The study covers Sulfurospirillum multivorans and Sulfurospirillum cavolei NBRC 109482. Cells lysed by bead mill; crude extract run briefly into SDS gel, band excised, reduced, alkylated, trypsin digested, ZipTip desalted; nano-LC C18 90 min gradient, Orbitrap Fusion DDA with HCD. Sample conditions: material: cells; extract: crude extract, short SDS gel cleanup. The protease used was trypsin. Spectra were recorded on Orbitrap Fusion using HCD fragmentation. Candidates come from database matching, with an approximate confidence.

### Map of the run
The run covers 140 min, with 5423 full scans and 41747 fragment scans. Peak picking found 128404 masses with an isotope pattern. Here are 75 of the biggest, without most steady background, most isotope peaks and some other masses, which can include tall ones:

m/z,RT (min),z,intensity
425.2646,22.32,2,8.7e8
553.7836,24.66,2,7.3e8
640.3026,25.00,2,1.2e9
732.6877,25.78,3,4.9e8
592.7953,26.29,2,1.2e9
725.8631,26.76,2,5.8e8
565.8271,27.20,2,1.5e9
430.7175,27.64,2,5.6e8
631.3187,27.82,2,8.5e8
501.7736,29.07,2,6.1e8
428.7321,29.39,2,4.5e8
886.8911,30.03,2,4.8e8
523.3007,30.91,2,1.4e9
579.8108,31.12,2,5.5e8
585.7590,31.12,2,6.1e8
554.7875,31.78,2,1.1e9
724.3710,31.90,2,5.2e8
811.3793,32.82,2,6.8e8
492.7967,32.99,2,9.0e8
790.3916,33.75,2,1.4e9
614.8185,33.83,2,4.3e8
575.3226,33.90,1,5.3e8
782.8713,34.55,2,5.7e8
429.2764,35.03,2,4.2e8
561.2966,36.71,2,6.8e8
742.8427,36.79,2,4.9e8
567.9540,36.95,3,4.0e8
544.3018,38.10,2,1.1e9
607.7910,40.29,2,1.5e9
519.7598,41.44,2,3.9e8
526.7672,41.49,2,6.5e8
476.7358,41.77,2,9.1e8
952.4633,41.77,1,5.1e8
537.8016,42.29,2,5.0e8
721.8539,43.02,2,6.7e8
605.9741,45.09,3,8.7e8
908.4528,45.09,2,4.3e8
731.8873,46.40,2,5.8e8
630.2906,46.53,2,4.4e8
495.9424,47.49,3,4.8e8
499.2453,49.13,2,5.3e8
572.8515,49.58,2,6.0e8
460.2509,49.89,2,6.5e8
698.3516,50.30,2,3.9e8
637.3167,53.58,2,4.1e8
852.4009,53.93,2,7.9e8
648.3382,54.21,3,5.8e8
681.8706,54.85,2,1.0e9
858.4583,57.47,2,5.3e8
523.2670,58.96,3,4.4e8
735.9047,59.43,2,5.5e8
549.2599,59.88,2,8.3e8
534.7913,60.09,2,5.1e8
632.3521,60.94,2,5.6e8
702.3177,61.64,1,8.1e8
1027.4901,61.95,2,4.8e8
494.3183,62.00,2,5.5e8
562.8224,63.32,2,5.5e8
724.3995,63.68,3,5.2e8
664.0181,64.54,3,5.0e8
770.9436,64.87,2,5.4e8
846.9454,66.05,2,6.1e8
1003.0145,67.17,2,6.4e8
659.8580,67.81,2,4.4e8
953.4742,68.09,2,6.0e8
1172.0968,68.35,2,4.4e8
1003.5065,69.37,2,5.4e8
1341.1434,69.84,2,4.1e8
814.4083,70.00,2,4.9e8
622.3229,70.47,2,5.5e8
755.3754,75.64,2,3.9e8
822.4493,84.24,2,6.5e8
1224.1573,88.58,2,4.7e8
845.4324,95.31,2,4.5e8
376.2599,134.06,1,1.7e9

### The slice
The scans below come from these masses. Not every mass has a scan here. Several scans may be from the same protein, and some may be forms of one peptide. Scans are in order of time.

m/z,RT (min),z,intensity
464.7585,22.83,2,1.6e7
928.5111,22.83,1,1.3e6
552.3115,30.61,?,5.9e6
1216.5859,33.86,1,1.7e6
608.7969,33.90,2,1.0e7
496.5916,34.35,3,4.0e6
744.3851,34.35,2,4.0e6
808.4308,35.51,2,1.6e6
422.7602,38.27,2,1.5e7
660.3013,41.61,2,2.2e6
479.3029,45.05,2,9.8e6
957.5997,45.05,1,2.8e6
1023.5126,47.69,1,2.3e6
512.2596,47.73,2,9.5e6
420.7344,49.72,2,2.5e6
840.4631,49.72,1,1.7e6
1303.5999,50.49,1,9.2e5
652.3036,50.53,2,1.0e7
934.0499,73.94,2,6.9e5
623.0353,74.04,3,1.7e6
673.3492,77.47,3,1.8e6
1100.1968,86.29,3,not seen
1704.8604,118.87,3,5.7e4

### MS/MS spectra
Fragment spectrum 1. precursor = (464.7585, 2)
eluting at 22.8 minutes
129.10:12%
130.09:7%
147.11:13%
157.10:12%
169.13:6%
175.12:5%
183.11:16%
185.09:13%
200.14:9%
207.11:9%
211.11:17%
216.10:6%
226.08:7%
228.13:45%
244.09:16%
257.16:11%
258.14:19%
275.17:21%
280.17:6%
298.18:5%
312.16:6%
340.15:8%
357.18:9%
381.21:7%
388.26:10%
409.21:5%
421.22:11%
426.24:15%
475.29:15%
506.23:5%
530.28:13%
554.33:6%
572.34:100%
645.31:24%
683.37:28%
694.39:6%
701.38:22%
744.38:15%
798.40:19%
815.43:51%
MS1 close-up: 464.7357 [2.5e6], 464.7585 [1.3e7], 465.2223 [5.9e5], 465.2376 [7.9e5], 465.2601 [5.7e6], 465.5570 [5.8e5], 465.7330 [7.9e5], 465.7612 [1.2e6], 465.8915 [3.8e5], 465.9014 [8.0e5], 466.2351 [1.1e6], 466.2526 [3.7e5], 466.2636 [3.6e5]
Ions assigned:
| m/z | ion |
|---|---|
| 147.11 | y1 +K |
| 275.17 | y2 +Q |
| 388.26 | y3 +I |
| 475.29 | y4 +S |
| 572.34 | y5 +P |
| 701.38 | y6 +E |
| 815.43 | y7 +N |
| 228.13 | b2 +IN |
| 357.18 | b3 +E |
| 129.10 | y1-H2O |
| 130.09 | y1-NH3 |
| 257.16 | y2-H2O |
| 258.14 | y2-NH3 |
| 554.33 | y5-H2O |
| 683.37 | y6-H2O |
| 798.40 | y7-NH3 |
| 211.11 | b2-NH3 |
| 340.15 | b3-NH3 |
| 200.14 | a2 |
| 157.10 | PS-CO internal |
| 185.09 | PS internal |
| 216.10 | NE-CO internal |
| 226.08 | NE-H2O internal |
| 244.09 | NE internal |
| 280.17 | PSI-H2O internal |
| 298.18 | PSI internal |
| 426.24 | PSIQ internal |
Best hit: INEPSIQK 99%

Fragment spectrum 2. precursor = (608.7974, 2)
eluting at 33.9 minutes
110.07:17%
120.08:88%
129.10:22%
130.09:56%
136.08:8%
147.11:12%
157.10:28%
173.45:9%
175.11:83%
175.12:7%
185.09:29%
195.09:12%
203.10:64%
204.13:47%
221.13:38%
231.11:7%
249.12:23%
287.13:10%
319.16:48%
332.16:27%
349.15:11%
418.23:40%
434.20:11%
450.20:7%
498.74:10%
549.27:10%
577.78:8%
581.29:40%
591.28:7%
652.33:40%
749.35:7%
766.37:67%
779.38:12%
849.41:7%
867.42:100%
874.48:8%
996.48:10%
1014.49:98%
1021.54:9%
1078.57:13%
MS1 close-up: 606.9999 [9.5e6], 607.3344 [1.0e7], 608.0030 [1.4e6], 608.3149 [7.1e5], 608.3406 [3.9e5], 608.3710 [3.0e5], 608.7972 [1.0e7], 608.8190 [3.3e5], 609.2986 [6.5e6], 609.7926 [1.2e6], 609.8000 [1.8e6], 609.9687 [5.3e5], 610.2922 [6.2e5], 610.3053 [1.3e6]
Ions assigned:
| m/z | ion |
|---|---|
| 147.11 | y1 +K |
| 204.13 | y2 +G |
| 319.16 | y3 +D |
| 418.23 | y4 +V |
| 581.29 | y5 +Y |
| 652.33 | y6 +A |
| 766.37 | y7 +N |
| 867.42 | y8 +T |
| 1014.49 | y9 +F |
| 203.10 | b2 +TT |
| 129.10 | y1-H2O |
| 130.09 | y1-NH3 |
| 749.35 | y7-NH3 |
| 849.41 | y8-H2O |
| 996.48 | y9-H2O |
| 498.74 | y9-H2O^2+ |
| 549.27 | y10-H2O^2+ |
| 185.09 | b2-H2O |
| 332.16 | b3-H2O |
| 175.11 | a2 |
| 221.13 | TF-CO internal |
| 231.11 | TF-H2O internal |
| 249.12 | TF internal |
| 287.13 | TNA internal |
| 349.15 | NAY internal |
| 434.20 | FTNA internal |
| 450.20 | TNAY internal |
| 120.08 | F immonium |
| 136.08 | Y immonium |
Best hit: TTFTNAYVDGK 99%

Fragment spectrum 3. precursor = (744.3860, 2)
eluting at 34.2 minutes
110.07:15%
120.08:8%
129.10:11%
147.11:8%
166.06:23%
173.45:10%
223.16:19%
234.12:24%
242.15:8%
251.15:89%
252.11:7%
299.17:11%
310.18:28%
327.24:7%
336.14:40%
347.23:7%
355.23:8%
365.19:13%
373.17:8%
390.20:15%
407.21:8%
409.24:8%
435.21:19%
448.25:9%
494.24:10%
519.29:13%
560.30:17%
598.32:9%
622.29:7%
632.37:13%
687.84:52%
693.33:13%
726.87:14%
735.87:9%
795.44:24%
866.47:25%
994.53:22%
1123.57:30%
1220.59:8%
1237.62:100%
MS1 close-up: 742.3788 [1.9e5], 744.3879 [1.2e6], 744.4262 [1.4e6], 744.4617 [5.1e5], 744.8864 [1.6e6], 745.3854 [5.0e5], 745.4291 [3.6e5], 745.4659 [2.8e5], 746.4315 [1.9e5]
Ions assigned:
| m/z | ion |
|---|---|
| 448.25 | y4 |
| 519.29 | y5 +A |
| 632.37 | y6 +L |
| 795.44 | y7 +Y |
| 866.47 | y8 +A |
| 994.53 | y9 +Q |
| 1123.57 | y10 +E |
| 1237.62 | y11 +N |
| 687.84 | y12^2+ +H |
| 251.15 | b2 +LH |
| 365.19 | b3 +N |
| 494.24 | b4 +E |
| 622.29 | b5 +Q |
| 693.33 | b6 +A |
| 1220.59 | y11-NH3 |
| 223.16 | a2 |
| 735.87 | p-NH3^2+ |
| 252.11 | HN internal |
| 110.07 | H immonium |
Best hit: LHNEQAYLASVSR 99%

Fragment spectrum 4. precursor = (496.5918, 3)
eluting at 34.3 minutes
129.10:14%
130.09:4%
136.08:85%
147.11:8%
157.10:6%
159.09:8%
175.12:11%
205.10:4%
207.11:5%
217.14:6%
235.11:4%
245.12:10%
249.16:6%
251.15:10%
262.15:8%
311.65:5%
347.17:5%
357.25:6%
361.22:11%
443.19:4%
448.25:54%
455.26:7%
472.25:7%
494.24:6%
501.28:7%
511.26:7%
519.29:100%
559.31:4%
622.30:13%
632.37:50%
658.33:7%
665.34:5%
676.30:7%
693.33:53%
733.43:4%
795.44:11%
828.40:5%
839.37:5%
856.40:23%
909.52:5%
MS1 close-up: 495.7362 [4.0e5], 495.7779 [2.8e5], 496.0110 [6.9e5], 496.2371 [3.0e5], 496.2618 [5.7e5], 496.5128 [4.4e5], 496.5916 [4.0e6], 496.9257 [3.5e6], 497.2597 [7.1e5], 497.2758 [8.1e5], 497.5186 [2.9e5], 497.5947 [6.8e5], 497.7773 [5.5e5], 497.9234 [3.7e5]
Same neutral mass as scan 3, at another charge and at about the same time. The peaks in common include scan 3's b2, b4, b5, b6, y4, y5, y6 and y7.
Ions assigned:
| m/z | ion |
|---|---|
| 175.12 | y1 +R |
| 262.15 | y2 +S |
| 361.22 | y3 +V |
| 448.25 | y4 +S |
| 519.29 | y5 +A |
| 632.37 | y6 +L |
| 795.44 | y7 +Y |
| 251.15 | b2 +LH |
| 494.24 | b4 +NE |
| 622.30 | b5 +Q |
| 311.65 | b5^2+ |
| 693.33 | b6 +A |
| 347.17 | b6^2+ |
| 856.40 | b7 +Y |
| 245.12 | y2-NH3 |
| 501.28 | y5-H2O |
| 676.30 | b6-NH3 |
| 839.37 | b7-NH3 |
| 665.34 | a6 |
| 828.40 | a7 |
| 207.11 | AY-CO internal |
| 235.11 | AY internal |
| 443.19 | NEQA internal |
| 136.08 | Y immonium |
Best hit: LHNEQAYLASVSR 99%

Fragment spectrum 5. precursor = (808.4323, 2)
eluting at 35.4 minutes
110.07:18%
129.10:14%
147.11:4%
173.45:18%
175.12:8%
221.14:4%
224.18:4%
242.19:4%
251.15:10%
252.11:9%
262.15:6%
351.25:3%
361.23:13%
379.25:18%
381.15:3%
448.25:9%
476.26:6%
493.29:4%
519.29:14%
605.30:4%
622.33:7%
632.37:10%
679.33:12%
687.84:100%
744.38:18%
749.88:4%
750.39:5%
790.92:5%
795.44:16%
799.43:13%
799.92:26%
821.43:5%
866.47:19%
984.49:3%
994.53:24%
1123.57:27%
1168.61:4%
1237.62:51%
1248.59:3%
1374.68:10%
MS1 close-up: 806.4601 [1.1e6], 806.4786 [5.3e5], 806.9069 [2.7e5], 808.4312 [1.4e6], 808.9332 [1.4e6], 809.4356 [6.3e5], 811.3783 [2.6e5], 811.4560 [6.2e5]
Against scan 3, the neutral mass is about 128.09 Da heavier. The peaks in common include scan 3's y5, y6, y7, y8, y9, y10, y11 and y12^2+. Moved by the same mass: that scan's b2 to 379.25 (b3 here), b3 to 493.29 (b4 here), b4 to 622.33 (b5 here), b5 to 750.39 (b6 here), b6 to 821.43 (b7 here).
Ions assigned:
| m/z | ion |
|---|---|
| 175.12 | y1 +R |
| 262.15 | y2 +S |
| 448.25 | y4 +SV |
| 519.29 | y5 +A |
| 632.37 | y6 +L |
| 795.44 | y7 +Y |
| 866.47 | y8 +A |
| 994.53 | y9 +Q |
| 1123.57 | y10 +E |
| 1237.62 | y11 +N |
| 1374.68 | y12 +H |
| 687.84 | y12^2+ |
| 744.38 | y13^2+ +L |
| 242.19 | b2 +KL |
| 379.25 | b3 +H |
| 493.29 | b4 +N |
| 622.33 | b5 +E |
| 750.39 | b6 +Q |
| 821.43 | b7 +A |
| 984.49 | b8 +Y |
| 1168.61 | b10 +LA |
| 679.33 | y12-NH3^2+ |
| 224.18 | b2-H2O |
| 361.23 | b3-H2O |
| 476.26 | b4-NH3 |
| 605.30 | b5-NH3 |
| 351.25 | a3 |
| 799.43 | p-H2O^2+ |
| 799.92 | p-NH3^2+ |
| 251.15 | LH internal |
| 252.11 | HN internal |
| 381.15 | HNE internal |
| 110.07 | H immonium |
Best hit: KLHNEQAYLASVSR 99%

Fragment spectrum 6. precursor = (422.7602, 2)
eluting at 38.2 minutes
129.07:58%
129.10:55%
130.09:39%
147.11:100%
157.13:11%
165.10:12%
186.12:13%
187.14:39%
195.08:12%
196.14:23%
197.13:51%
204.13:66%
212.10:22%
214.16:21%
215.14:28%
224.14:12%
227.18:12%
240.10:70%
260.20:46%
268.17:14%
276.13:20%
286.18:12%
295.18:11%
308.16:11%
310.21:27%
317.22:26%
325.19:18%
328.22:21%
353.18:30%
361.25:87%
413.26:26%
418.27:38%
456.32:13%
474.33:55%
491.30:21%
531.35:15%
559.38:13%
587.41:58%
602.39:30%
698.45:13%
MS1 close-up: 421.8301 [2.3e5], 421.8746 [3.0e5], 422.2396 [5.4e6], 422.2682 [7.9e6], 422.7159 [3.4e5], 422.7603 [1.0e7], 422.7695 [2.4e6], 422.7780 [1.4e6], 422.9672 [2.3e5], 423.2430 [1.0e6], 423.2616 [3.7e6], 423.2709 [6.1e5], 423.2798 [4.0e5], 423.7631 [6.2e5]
Ions assigned:
| m/z | ion |
|---|---|
| 147.11 | y1 +K |
| 260.20 | y2 +L |
| 361.25 | y3 +T |
| 474.33 | y4 +L |
| 587.41 | y5 +L |
| 129.10 | y1-H2O |
| 130.09 | y1-NH3 |
| 456.32 | y4-H2O |
| 698.45 | y6-NH3 |
| 240.10 | b2-H2O |
| 353.18 | b3-H2O |
| 187.14 | LT-CO internal |
| 197.13 | LT-H2O internal |
| 215.14 | LT internal |
| 227.18 | LL internal |
| 310.21 | LLT-H2O internal |
| 328.22 | LLT internal |
Best hit: EQLLTLK 50% or EQILTLK 50%

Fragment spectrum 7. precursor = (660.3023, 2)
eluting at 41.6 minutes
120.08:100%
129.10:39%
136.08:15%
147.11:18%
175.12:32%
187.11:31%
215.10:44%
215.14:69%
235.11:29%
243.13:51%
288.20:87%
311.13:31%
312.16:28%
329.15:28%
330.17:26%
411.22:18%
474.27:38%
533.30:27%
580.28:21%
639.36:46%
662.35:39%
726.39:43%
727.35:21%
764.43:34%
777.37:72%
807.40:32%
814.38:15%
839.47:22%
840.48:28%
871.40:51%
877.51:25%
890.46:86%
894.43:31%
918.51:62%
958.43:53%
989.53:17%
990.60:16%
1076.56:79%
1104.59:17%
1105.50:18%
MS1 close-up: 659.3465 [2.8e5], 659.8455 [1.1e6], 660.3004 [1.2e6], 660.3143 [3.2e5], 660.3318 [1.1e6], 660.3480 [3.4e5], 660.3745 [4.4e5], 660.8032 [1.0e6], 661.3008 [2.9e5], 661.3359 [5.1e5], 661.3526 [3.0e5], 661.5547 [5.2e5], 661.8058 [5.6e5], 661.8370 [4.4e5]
Ions assigned:
| m/z | ion |
|---|---|
| 147.11 | y1 +K |
| 580.28 | y5 |
| 727.35 | y6 +F |
| 814.38 | y7 +S |
| 871.40 | y8 +G |
| 958.43 | y9 +S |
| 1105.50 | y10 +F |
| 215.10 | b2 +VD |
| 129.10 | y1-H2O |
| 807.40 | y8-CH4SO |
| 894.43 | y9-CH4SO |
| 187.11 | a2 |
| 120.08 | F immonium |
Best hit: VDFSGSFANTM[Oxidation]K 99%
Looks chimeric with: ITTYLSPGGPGVR, 2+, precursor 659.36. Ions: y1 175.12, b2 215.14, y7 639.36, y8 726.39, y9 839.47, b9 890.46

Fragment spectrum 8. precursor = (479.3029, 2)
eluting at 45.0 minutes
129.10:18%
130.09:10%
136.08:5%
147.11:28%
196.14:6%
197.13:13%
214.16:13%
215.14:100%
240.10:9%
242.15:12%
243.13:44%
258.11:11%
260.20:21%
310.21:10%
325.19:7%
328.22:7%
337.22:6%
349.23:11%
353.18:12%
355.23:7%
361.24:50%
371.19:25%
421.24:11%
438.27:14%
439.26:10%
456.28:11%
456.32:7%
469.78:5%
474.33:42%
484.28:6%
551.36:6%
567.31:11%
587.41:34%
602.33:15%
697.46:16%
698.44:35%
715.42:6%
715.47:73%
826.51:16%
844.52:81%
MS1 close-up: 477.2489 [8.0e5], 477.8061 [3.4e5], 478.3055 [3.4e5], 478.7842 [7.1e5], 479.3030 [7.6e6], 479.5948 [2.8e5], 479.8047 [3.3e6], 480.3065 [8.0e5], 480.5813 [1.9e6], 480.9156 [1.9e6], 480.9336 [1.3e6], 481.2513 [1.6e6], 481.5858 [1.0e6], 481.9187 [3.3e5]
Ions assigned:
| m/z | ion |
|---|---|
| 147.11 | y1 +K |
| 260.20 | y2 +L |
| 361.24 | y3 +T |
| 474.33 | y4 +L |
| 587.41 | y5 +I |
| 715.47 | y6 +Q |
| 844.52 | y7 +E |
| 243.13 | b2 +IE |
| 371.19 | b3 +Q |
| 484.28 | b4 +I |
| 129.10 | y1-H2O |
| 130.09 | y1-NH3 |
| 456.32 | y4-H2O |
| 697.46 | y6-H2O |
| 698.44 | y6-NH3 |
| 349.23 | y6-H2O^2+ |
| 826.51 | y7-H2O |
| 353.18 | b3-H2O |
| 215.14 | a2 |
| 456.28 | a4 |
| 214.16 | QI-CO internal |
| 240.10 | EQ-H2O internal |
| 242.15 | QI internal |
| 258.11 | EQ internal |
| 310.21 | ILT-H2O internal |
| 328.22 | ILT internal |
| 355.23 | QIL internal |
Best hit: IEQILTLK 99%

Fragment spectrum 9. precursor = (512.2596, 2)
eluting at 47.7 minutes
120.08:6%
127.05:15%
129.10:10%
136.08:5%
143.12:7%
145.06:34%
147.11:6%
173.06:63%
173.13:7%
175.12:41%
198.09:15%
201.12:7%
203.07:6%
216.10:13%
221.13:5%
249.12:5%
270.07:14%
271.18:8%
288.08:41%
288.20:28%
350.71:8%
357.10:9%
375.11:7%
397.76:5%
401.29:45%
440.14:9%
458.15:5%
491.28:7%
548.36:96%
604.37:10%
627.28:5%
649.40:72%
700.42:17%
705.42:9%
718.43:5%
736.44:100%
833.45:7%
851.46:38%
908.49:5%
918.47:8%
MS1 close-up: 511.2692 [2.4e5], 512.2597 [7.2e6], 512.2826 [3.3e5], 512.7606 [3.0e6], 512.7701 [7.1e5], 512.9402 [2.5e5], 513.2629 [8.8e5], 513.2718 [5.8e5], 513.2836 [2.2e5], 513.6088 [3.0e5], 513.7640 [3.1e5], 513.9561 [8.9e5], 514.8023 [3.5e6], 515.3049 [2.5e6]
Ions assigned:
| m/z | ion |
|---|---|
| 175.12 | y1 +R |
| 288.20 | y2 +I |
| 401.29 | y3 +L |
| 548.36 | y4 +F |
| 649.40 | y5 +T |
| 736.44 | y6 +S |
| 851.46 | y7 +D |
| 908.49 | y8 +G |
| 173.06 | b2 +DG |
| 288.08 | b3 +D |
| 375.11 | b4 +S |
| 271.18 | y2-NH3 |
| 718.43 | y6-H2O |
| 833.45 | y7-H2O |
| 270.07 | b3-H2O |
| 357.10 | b4-H2O |
| 458.15 | b5-H2O |
| 145.06 | a2 |
| 203.07 | DS internal |
| 221.13 | TF-CO internal |
| 249.12 | TF internal |
| 120.08 | F immonium |
Best hit: DGDSTFLIR 99%

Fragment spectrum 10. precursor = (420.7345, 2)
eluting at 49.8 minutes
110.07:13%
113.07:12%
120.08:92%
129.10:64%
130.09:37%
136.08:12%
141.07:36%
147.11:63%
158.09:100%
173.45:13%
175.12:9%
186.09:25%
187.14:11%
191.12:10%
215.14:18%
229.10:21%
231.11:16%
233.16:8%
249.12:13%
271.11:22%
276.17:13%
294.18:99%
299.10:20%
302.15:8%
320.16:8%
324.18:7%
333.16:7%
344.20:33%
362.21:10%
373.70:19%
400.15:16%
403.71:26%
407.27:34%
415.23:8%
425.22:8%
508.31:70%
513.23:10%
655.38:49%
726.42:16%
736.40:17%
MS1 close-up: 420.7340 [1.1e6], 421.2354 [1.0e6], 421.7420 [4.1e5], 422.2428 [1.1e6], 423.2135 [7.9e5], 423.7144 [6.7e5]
Ions assigned:
| m/z | ion |
|---|---|
| 147.11 | y1 +K |
| 294.18 | y2 +F |
| 407.27 | y3 +L |
| 508.31 | y4 +T |
| 655.38 | y5 +F |
| 726.42 | y6 +A |
| 186.09 | b2 +NA |
| 333.16 | b3 +F |
| 129.10 | y1-H2O |
| 130.09 | y1-NH3 |
| 276.17 | y2-H2O |
| 158.09 | a2 |
| 187.14 | TL-CO internal |
| 215.14 | TL internal |
| 231.11 | FT-H2O internal |
| 249.12 | FT internal |
| 302.15 | AFT-H2O internal |
| 320.16 | AFT internal |
| 344.20 | FTL-H2O internal |
| 362.21 | FTL internal |
| 120.08 | F immonium |
Best hit: NAFTLFK 99%

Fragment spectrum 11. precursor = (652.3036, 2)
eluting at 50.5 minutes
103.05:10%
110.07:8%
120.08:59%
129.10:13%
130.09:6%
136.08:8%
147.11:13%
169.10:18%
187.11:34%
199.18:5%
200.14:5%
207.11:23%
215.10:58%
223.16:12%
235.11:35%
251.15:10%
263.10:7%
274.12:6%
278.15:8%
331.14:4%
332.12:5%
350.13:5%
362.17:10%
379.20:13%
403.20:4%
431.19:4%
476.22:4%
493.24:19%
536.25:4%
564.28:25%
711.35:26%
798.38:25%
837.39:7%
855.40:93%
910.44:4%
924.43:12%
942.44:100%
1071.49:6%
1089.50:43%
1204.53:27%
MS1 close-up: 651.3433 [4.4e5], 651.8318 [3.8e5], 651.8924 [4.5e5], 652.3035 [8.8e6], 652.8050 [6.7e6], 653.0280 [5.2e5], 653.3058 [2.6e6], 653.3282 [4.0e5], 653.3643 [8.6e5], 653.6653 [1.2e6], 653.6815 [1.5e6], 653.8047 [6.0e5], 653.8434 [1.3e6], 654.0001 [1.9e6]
Relative to scan 7, this peptide measures about 16.00 Da lighter. The peaks in common include that scan's b2 and y1. Shifted by that mass: scan 7's y5 to 564.28, y6 to 711.35, y7 to 798.38, y8 to 855.40, y9 to 942.44.
Ions assigned:
| m/z | ion |
|---|---|
| 147.11 | y1 +K |
| 278.15 | y2 +M |
| 379.20 | y3 +T |
| 493.24 | y4 +N |
| 564.28 | y5 +A |
| 711.35 | y6 +F |
| 798.38 | y7 +S |
| 855.40 | y8 +G |
| 942.44 | y9 +S |
| 1089.50 | y10 +F |
| 1204.53 | y11 +D |
| 215.10 | b2 +VD |
| 362.17 | b3 +F |
| 129.10 | y1-H2O |
| 130.09 | y1-NH3 |
| 476.22 | y4-NH3 |
| 837.39 | y8-H2O |
| 924.43 | y9-H2O |
| 1071.49 | y10-H2O |
| 536.25 | y10-H2O^2+ |
| 431.19 | b4-H2O |
| 187.11 | a2 |
| 207.11 | FS-CO internal |
| 235.11 | FS internal |
| 263.10 | DF internal |
| 332.12 | DFS-H2O internal |
| 350.13 | DFS internal |
| 120.08 | F immonium |
Best hit: VDFSGSFANTMK 99%

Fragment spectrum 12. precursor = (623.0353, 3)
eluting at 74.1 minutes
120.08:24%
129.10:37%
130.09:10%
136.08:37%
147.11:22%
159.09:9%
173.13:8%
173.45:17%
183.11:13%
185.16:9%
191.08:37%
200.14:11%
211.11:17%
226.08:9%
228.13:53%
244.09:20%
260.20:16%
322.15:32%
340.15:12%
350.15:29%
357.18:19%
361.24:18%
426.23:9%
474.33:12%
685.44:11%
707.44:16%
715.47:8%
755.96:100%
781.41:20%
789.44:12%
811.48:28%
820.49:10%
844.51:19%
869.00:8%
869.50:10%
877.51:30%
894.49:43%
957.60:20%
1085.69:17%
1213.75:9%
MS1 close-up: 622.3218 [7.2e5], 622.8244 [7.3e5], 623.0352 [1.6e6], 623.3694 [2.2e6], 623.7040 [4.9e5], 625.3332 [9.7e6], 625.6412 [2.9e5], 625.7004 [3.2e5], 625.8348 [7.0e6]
Compared with scan 8, this peptide measures about 909.49 Da heavier. Recurring here: that scan's y1, y2, y3, y4, y6 and y7.
Ions assigned:
| m/z | ion |
|---|---|
| 147.11 | y1 +K |
| 260.20 | y2 +L |
| 361.24 | y3 +T |
| 474.33 | y4 +L |
| 715.47 | y6 +QI |
| 844.51 | y7 +E |
| 957.60 | y8 +I |
| 1085.69 | y9 +K |
| 1213.75 | y10 +Q |
| 707.44 | y12^2+ +SI |
| 755.96 | y13^2+ +P |
| 820.49 | y14^2+ +E |
| 877.51 | y15^2+ +N |
| 228.13 | b2 +IN |
| 357.18 | b3 +E |
| 129.10 | y1-H2O |
| 130.09 | y1-NH3 |
| 811.48 | y14-H2O^2+ |
| 869.00 | y15-NH3^2+ |
| 211.11 | b2-NH3 |
| 340.15 | b3-NH3 |
| 200.14 | a2 |
| 226.08 | NE-H2O internal |
| 244.09 | NE internal |
| 426.23 | PSIQ internal |
| 869.50 | y15-NH3^2+ M+1 |
Best hit: INEPSIQKIEQILTLK 99%

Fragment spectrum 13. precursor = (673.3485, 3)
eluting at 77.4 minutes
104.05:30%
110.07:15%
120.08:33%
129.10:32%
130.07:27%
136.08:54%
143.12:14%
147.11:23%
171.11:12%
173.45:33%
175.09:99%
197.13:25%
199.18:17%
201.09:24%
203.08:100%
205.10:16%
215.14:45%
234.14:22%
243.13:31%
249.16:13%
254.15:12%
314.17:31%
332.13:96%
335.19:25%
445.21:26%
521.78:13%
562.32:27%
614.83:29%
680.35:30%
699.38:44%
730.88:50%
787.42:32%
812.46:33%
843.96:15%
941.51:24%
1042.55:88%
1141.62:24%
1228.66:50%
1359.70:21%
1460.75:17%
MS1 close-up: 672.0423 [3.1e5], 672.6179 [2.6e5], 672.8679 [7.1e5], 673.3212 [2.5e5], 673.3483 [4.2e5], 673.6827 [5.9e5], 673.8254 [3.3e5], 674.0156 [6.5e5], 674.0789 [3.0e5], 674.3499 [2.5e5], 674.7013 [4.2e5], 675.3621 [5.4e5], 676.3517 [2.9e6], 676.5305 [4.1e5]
Ions assigned:
| m/z | ion |
|---|---|
| 147.11 | y1 +K |
| 234.14 | y2 +S |
| 335.19 | y3 +T |
| 562.32 | y5 +NL |
| 699.38 | y6 +H |
| 812.46 | y7 +L |
| 941.51 | y8 +E |
| 1042.55 | y9 +T |
| 521.78 | y9^2+ |
| 1141.62 | y10 +V |
| 1228.66 | y11 +S |
| 614.83 | y11^2+ |
| 1359.70 | y12 +M |
| 680.35 | y12^2+ |
| 1460.75 | y13 +T |
| 730.88 | y13^2+ |
| 787.42 | y14^2+ +L |
| 843.96 | y15^2+ +L |
| 203.08 | b2 +MA |
| 332.13 | b3 +E |
| 445.21 | b4 +L |
| 129.10 | y1-H2O |
| 175.09 | a2 |
| 197.13 | LT-H2O internal |
| 201.09 | AE internal |
| 215.14 | LT internal |
| 243.13 | EL internal |
| 314.17 | AEL internal |
| 104.05 | M immonium |
| 110.07 | H immonium |
Best hit: MAELLTMSVTELHNLTSK 99%

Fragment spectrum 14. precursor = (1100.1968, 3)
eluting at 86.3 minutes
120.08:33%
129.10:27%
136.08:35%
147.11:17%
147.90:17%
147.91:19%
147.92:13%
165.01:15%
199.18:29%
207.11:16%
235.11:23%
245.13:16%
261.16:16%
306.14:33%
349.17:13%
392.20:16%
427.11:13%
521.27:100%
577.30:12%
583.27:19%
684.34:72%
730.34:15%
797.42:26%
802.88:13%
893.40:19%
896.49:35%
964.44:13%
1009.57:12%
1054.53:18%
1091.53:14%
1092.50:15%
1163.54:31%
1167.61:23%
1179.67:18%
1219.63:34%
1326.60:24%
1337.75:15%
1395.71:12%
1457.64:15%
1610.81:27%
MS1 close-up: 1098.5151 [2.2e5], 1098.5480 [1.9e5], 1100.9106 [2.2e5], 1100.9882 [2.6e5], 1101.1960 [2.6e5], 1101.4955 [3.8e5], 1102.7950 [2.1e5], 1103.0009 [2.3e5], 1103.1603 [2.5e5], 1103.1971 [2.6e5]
Ions assigned: no ion series assigned
Best hit: none found
A peptide near this m/z would explain some peaks: MLFAQGSADIINSDSMLFLK, 2+, precursor 1101.05. Ions: y1 147.11, b2 245.13, b3 392.20, y9 1054.53, y10 1167.61, y12 1395.71, y15 1610.81

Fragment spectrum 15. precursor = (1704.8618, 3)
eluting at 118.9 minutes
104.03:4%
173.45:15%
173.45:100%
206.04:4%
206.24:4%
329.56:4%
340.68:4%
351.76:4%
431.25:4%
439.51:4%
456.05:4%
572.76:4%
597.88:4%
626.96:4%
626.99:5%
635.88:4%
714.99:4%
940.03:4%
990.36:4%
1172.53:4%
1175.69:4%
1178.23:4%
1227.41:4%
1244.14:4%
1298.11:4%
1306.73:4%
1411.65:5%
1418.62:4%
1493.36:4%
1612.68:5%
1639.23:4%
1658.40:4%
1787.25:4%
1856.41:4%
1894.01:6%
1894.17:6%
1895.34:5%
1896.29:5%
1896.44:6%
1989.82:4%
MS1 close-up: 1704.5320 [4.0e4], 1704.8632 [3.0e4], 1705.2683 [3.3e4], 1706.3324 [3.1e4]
Ions assigned: no ion series assigned
Best hit: unidentified

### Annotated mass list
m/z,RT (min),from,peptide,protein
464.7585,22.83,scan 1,INEPSIQK,Uncharacterized protein (A0AA86AM41)
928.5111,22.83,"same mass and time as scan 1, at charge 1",INEPSIQK,Uncharacterized protein (A0AA86AM41)
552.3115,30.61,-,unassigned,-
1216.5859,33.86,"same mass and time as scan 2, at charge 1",TTFTNAYVDGK,Uncharacterized protein (A0AA86AM41)
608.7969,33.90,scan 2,TTFTNAYVDGK,Uncharacterized protein (A0AA86AM41)
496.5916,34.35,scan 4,LHNEQAYLASVSR,Uncharacterized protein (A0AA86AM41)
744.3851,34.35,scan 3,LHNEQAYLASVSR,Uncharacterized protein (A0AA86AM41)
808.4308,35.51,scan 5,KLHNEQAYLASVSR,Uncharacterized protein (A0AA86AM41)
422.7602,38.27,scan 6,EQLLTLK (I or L uncertain),Uncharacterized protein (A0AA86AM41)
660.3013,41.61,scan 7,VDFSGSFANTM[Oxidation]K,Uncharacterized protein (A0AA86AM41)
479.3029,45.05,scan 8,IEQILTLK,Uncharacterized protein (A0AA86AM41)
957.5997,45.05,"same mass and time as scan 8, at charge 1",IEQILTLK,Uncharacterized protein (A0AA86AM41)
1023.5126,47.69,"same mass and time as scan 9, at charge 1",DGDSTFLIR,Uncharacterized protein (A0AA86AM41)
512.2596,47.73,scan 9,DGDSTFLIR,Uncharacterized protein (A0AA86AM41)
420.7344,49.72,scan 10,NAFTLFK,Deoxyribonuclease (A0AA86E1U4)
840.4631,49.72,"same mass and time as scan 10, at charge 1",NAFTLFK,Deoxyribonuclease (A0AA86E1U4)
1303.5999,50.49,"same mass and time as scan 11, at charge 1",VDFSGSFANTMK,Uncharacterized protein (A0AA86AM41)
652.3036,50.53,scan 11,VDFSGSFANTMK,Uncharacterized protein (A0AA86AM41)
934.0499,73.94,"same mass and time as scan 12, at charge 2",INEPSIQKIEQILTLK,Uncharacterized protein (A0AA86AM41)
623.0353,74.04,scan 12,INEPSIQKIEQILTLK,Uncharacterized protein (A0AA86AM41)
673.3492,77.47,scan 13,MAELLTMSVTELHNLTSK,Deoxyribonuclease (A0AA86E1U4)
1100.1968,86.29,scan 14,unassigned,-
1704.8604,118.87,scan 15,unassigned,-

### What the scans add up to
- Scans 1, 2, 3, 4, 5, 6, 7, 8, 9, 11 and 12: 9 peptides of Uncharacterized protein (SMUL_1494, A0AA86AM41). These scans cover residues 63-85, 101-111 and 150-177 of its 215 residues.
- Scans 10 and 13: 2 peptides of Deoxyribonuclease (SMUL_0865, A0AA86E1U4). These scans cover residues 232-256 of its 266 residues.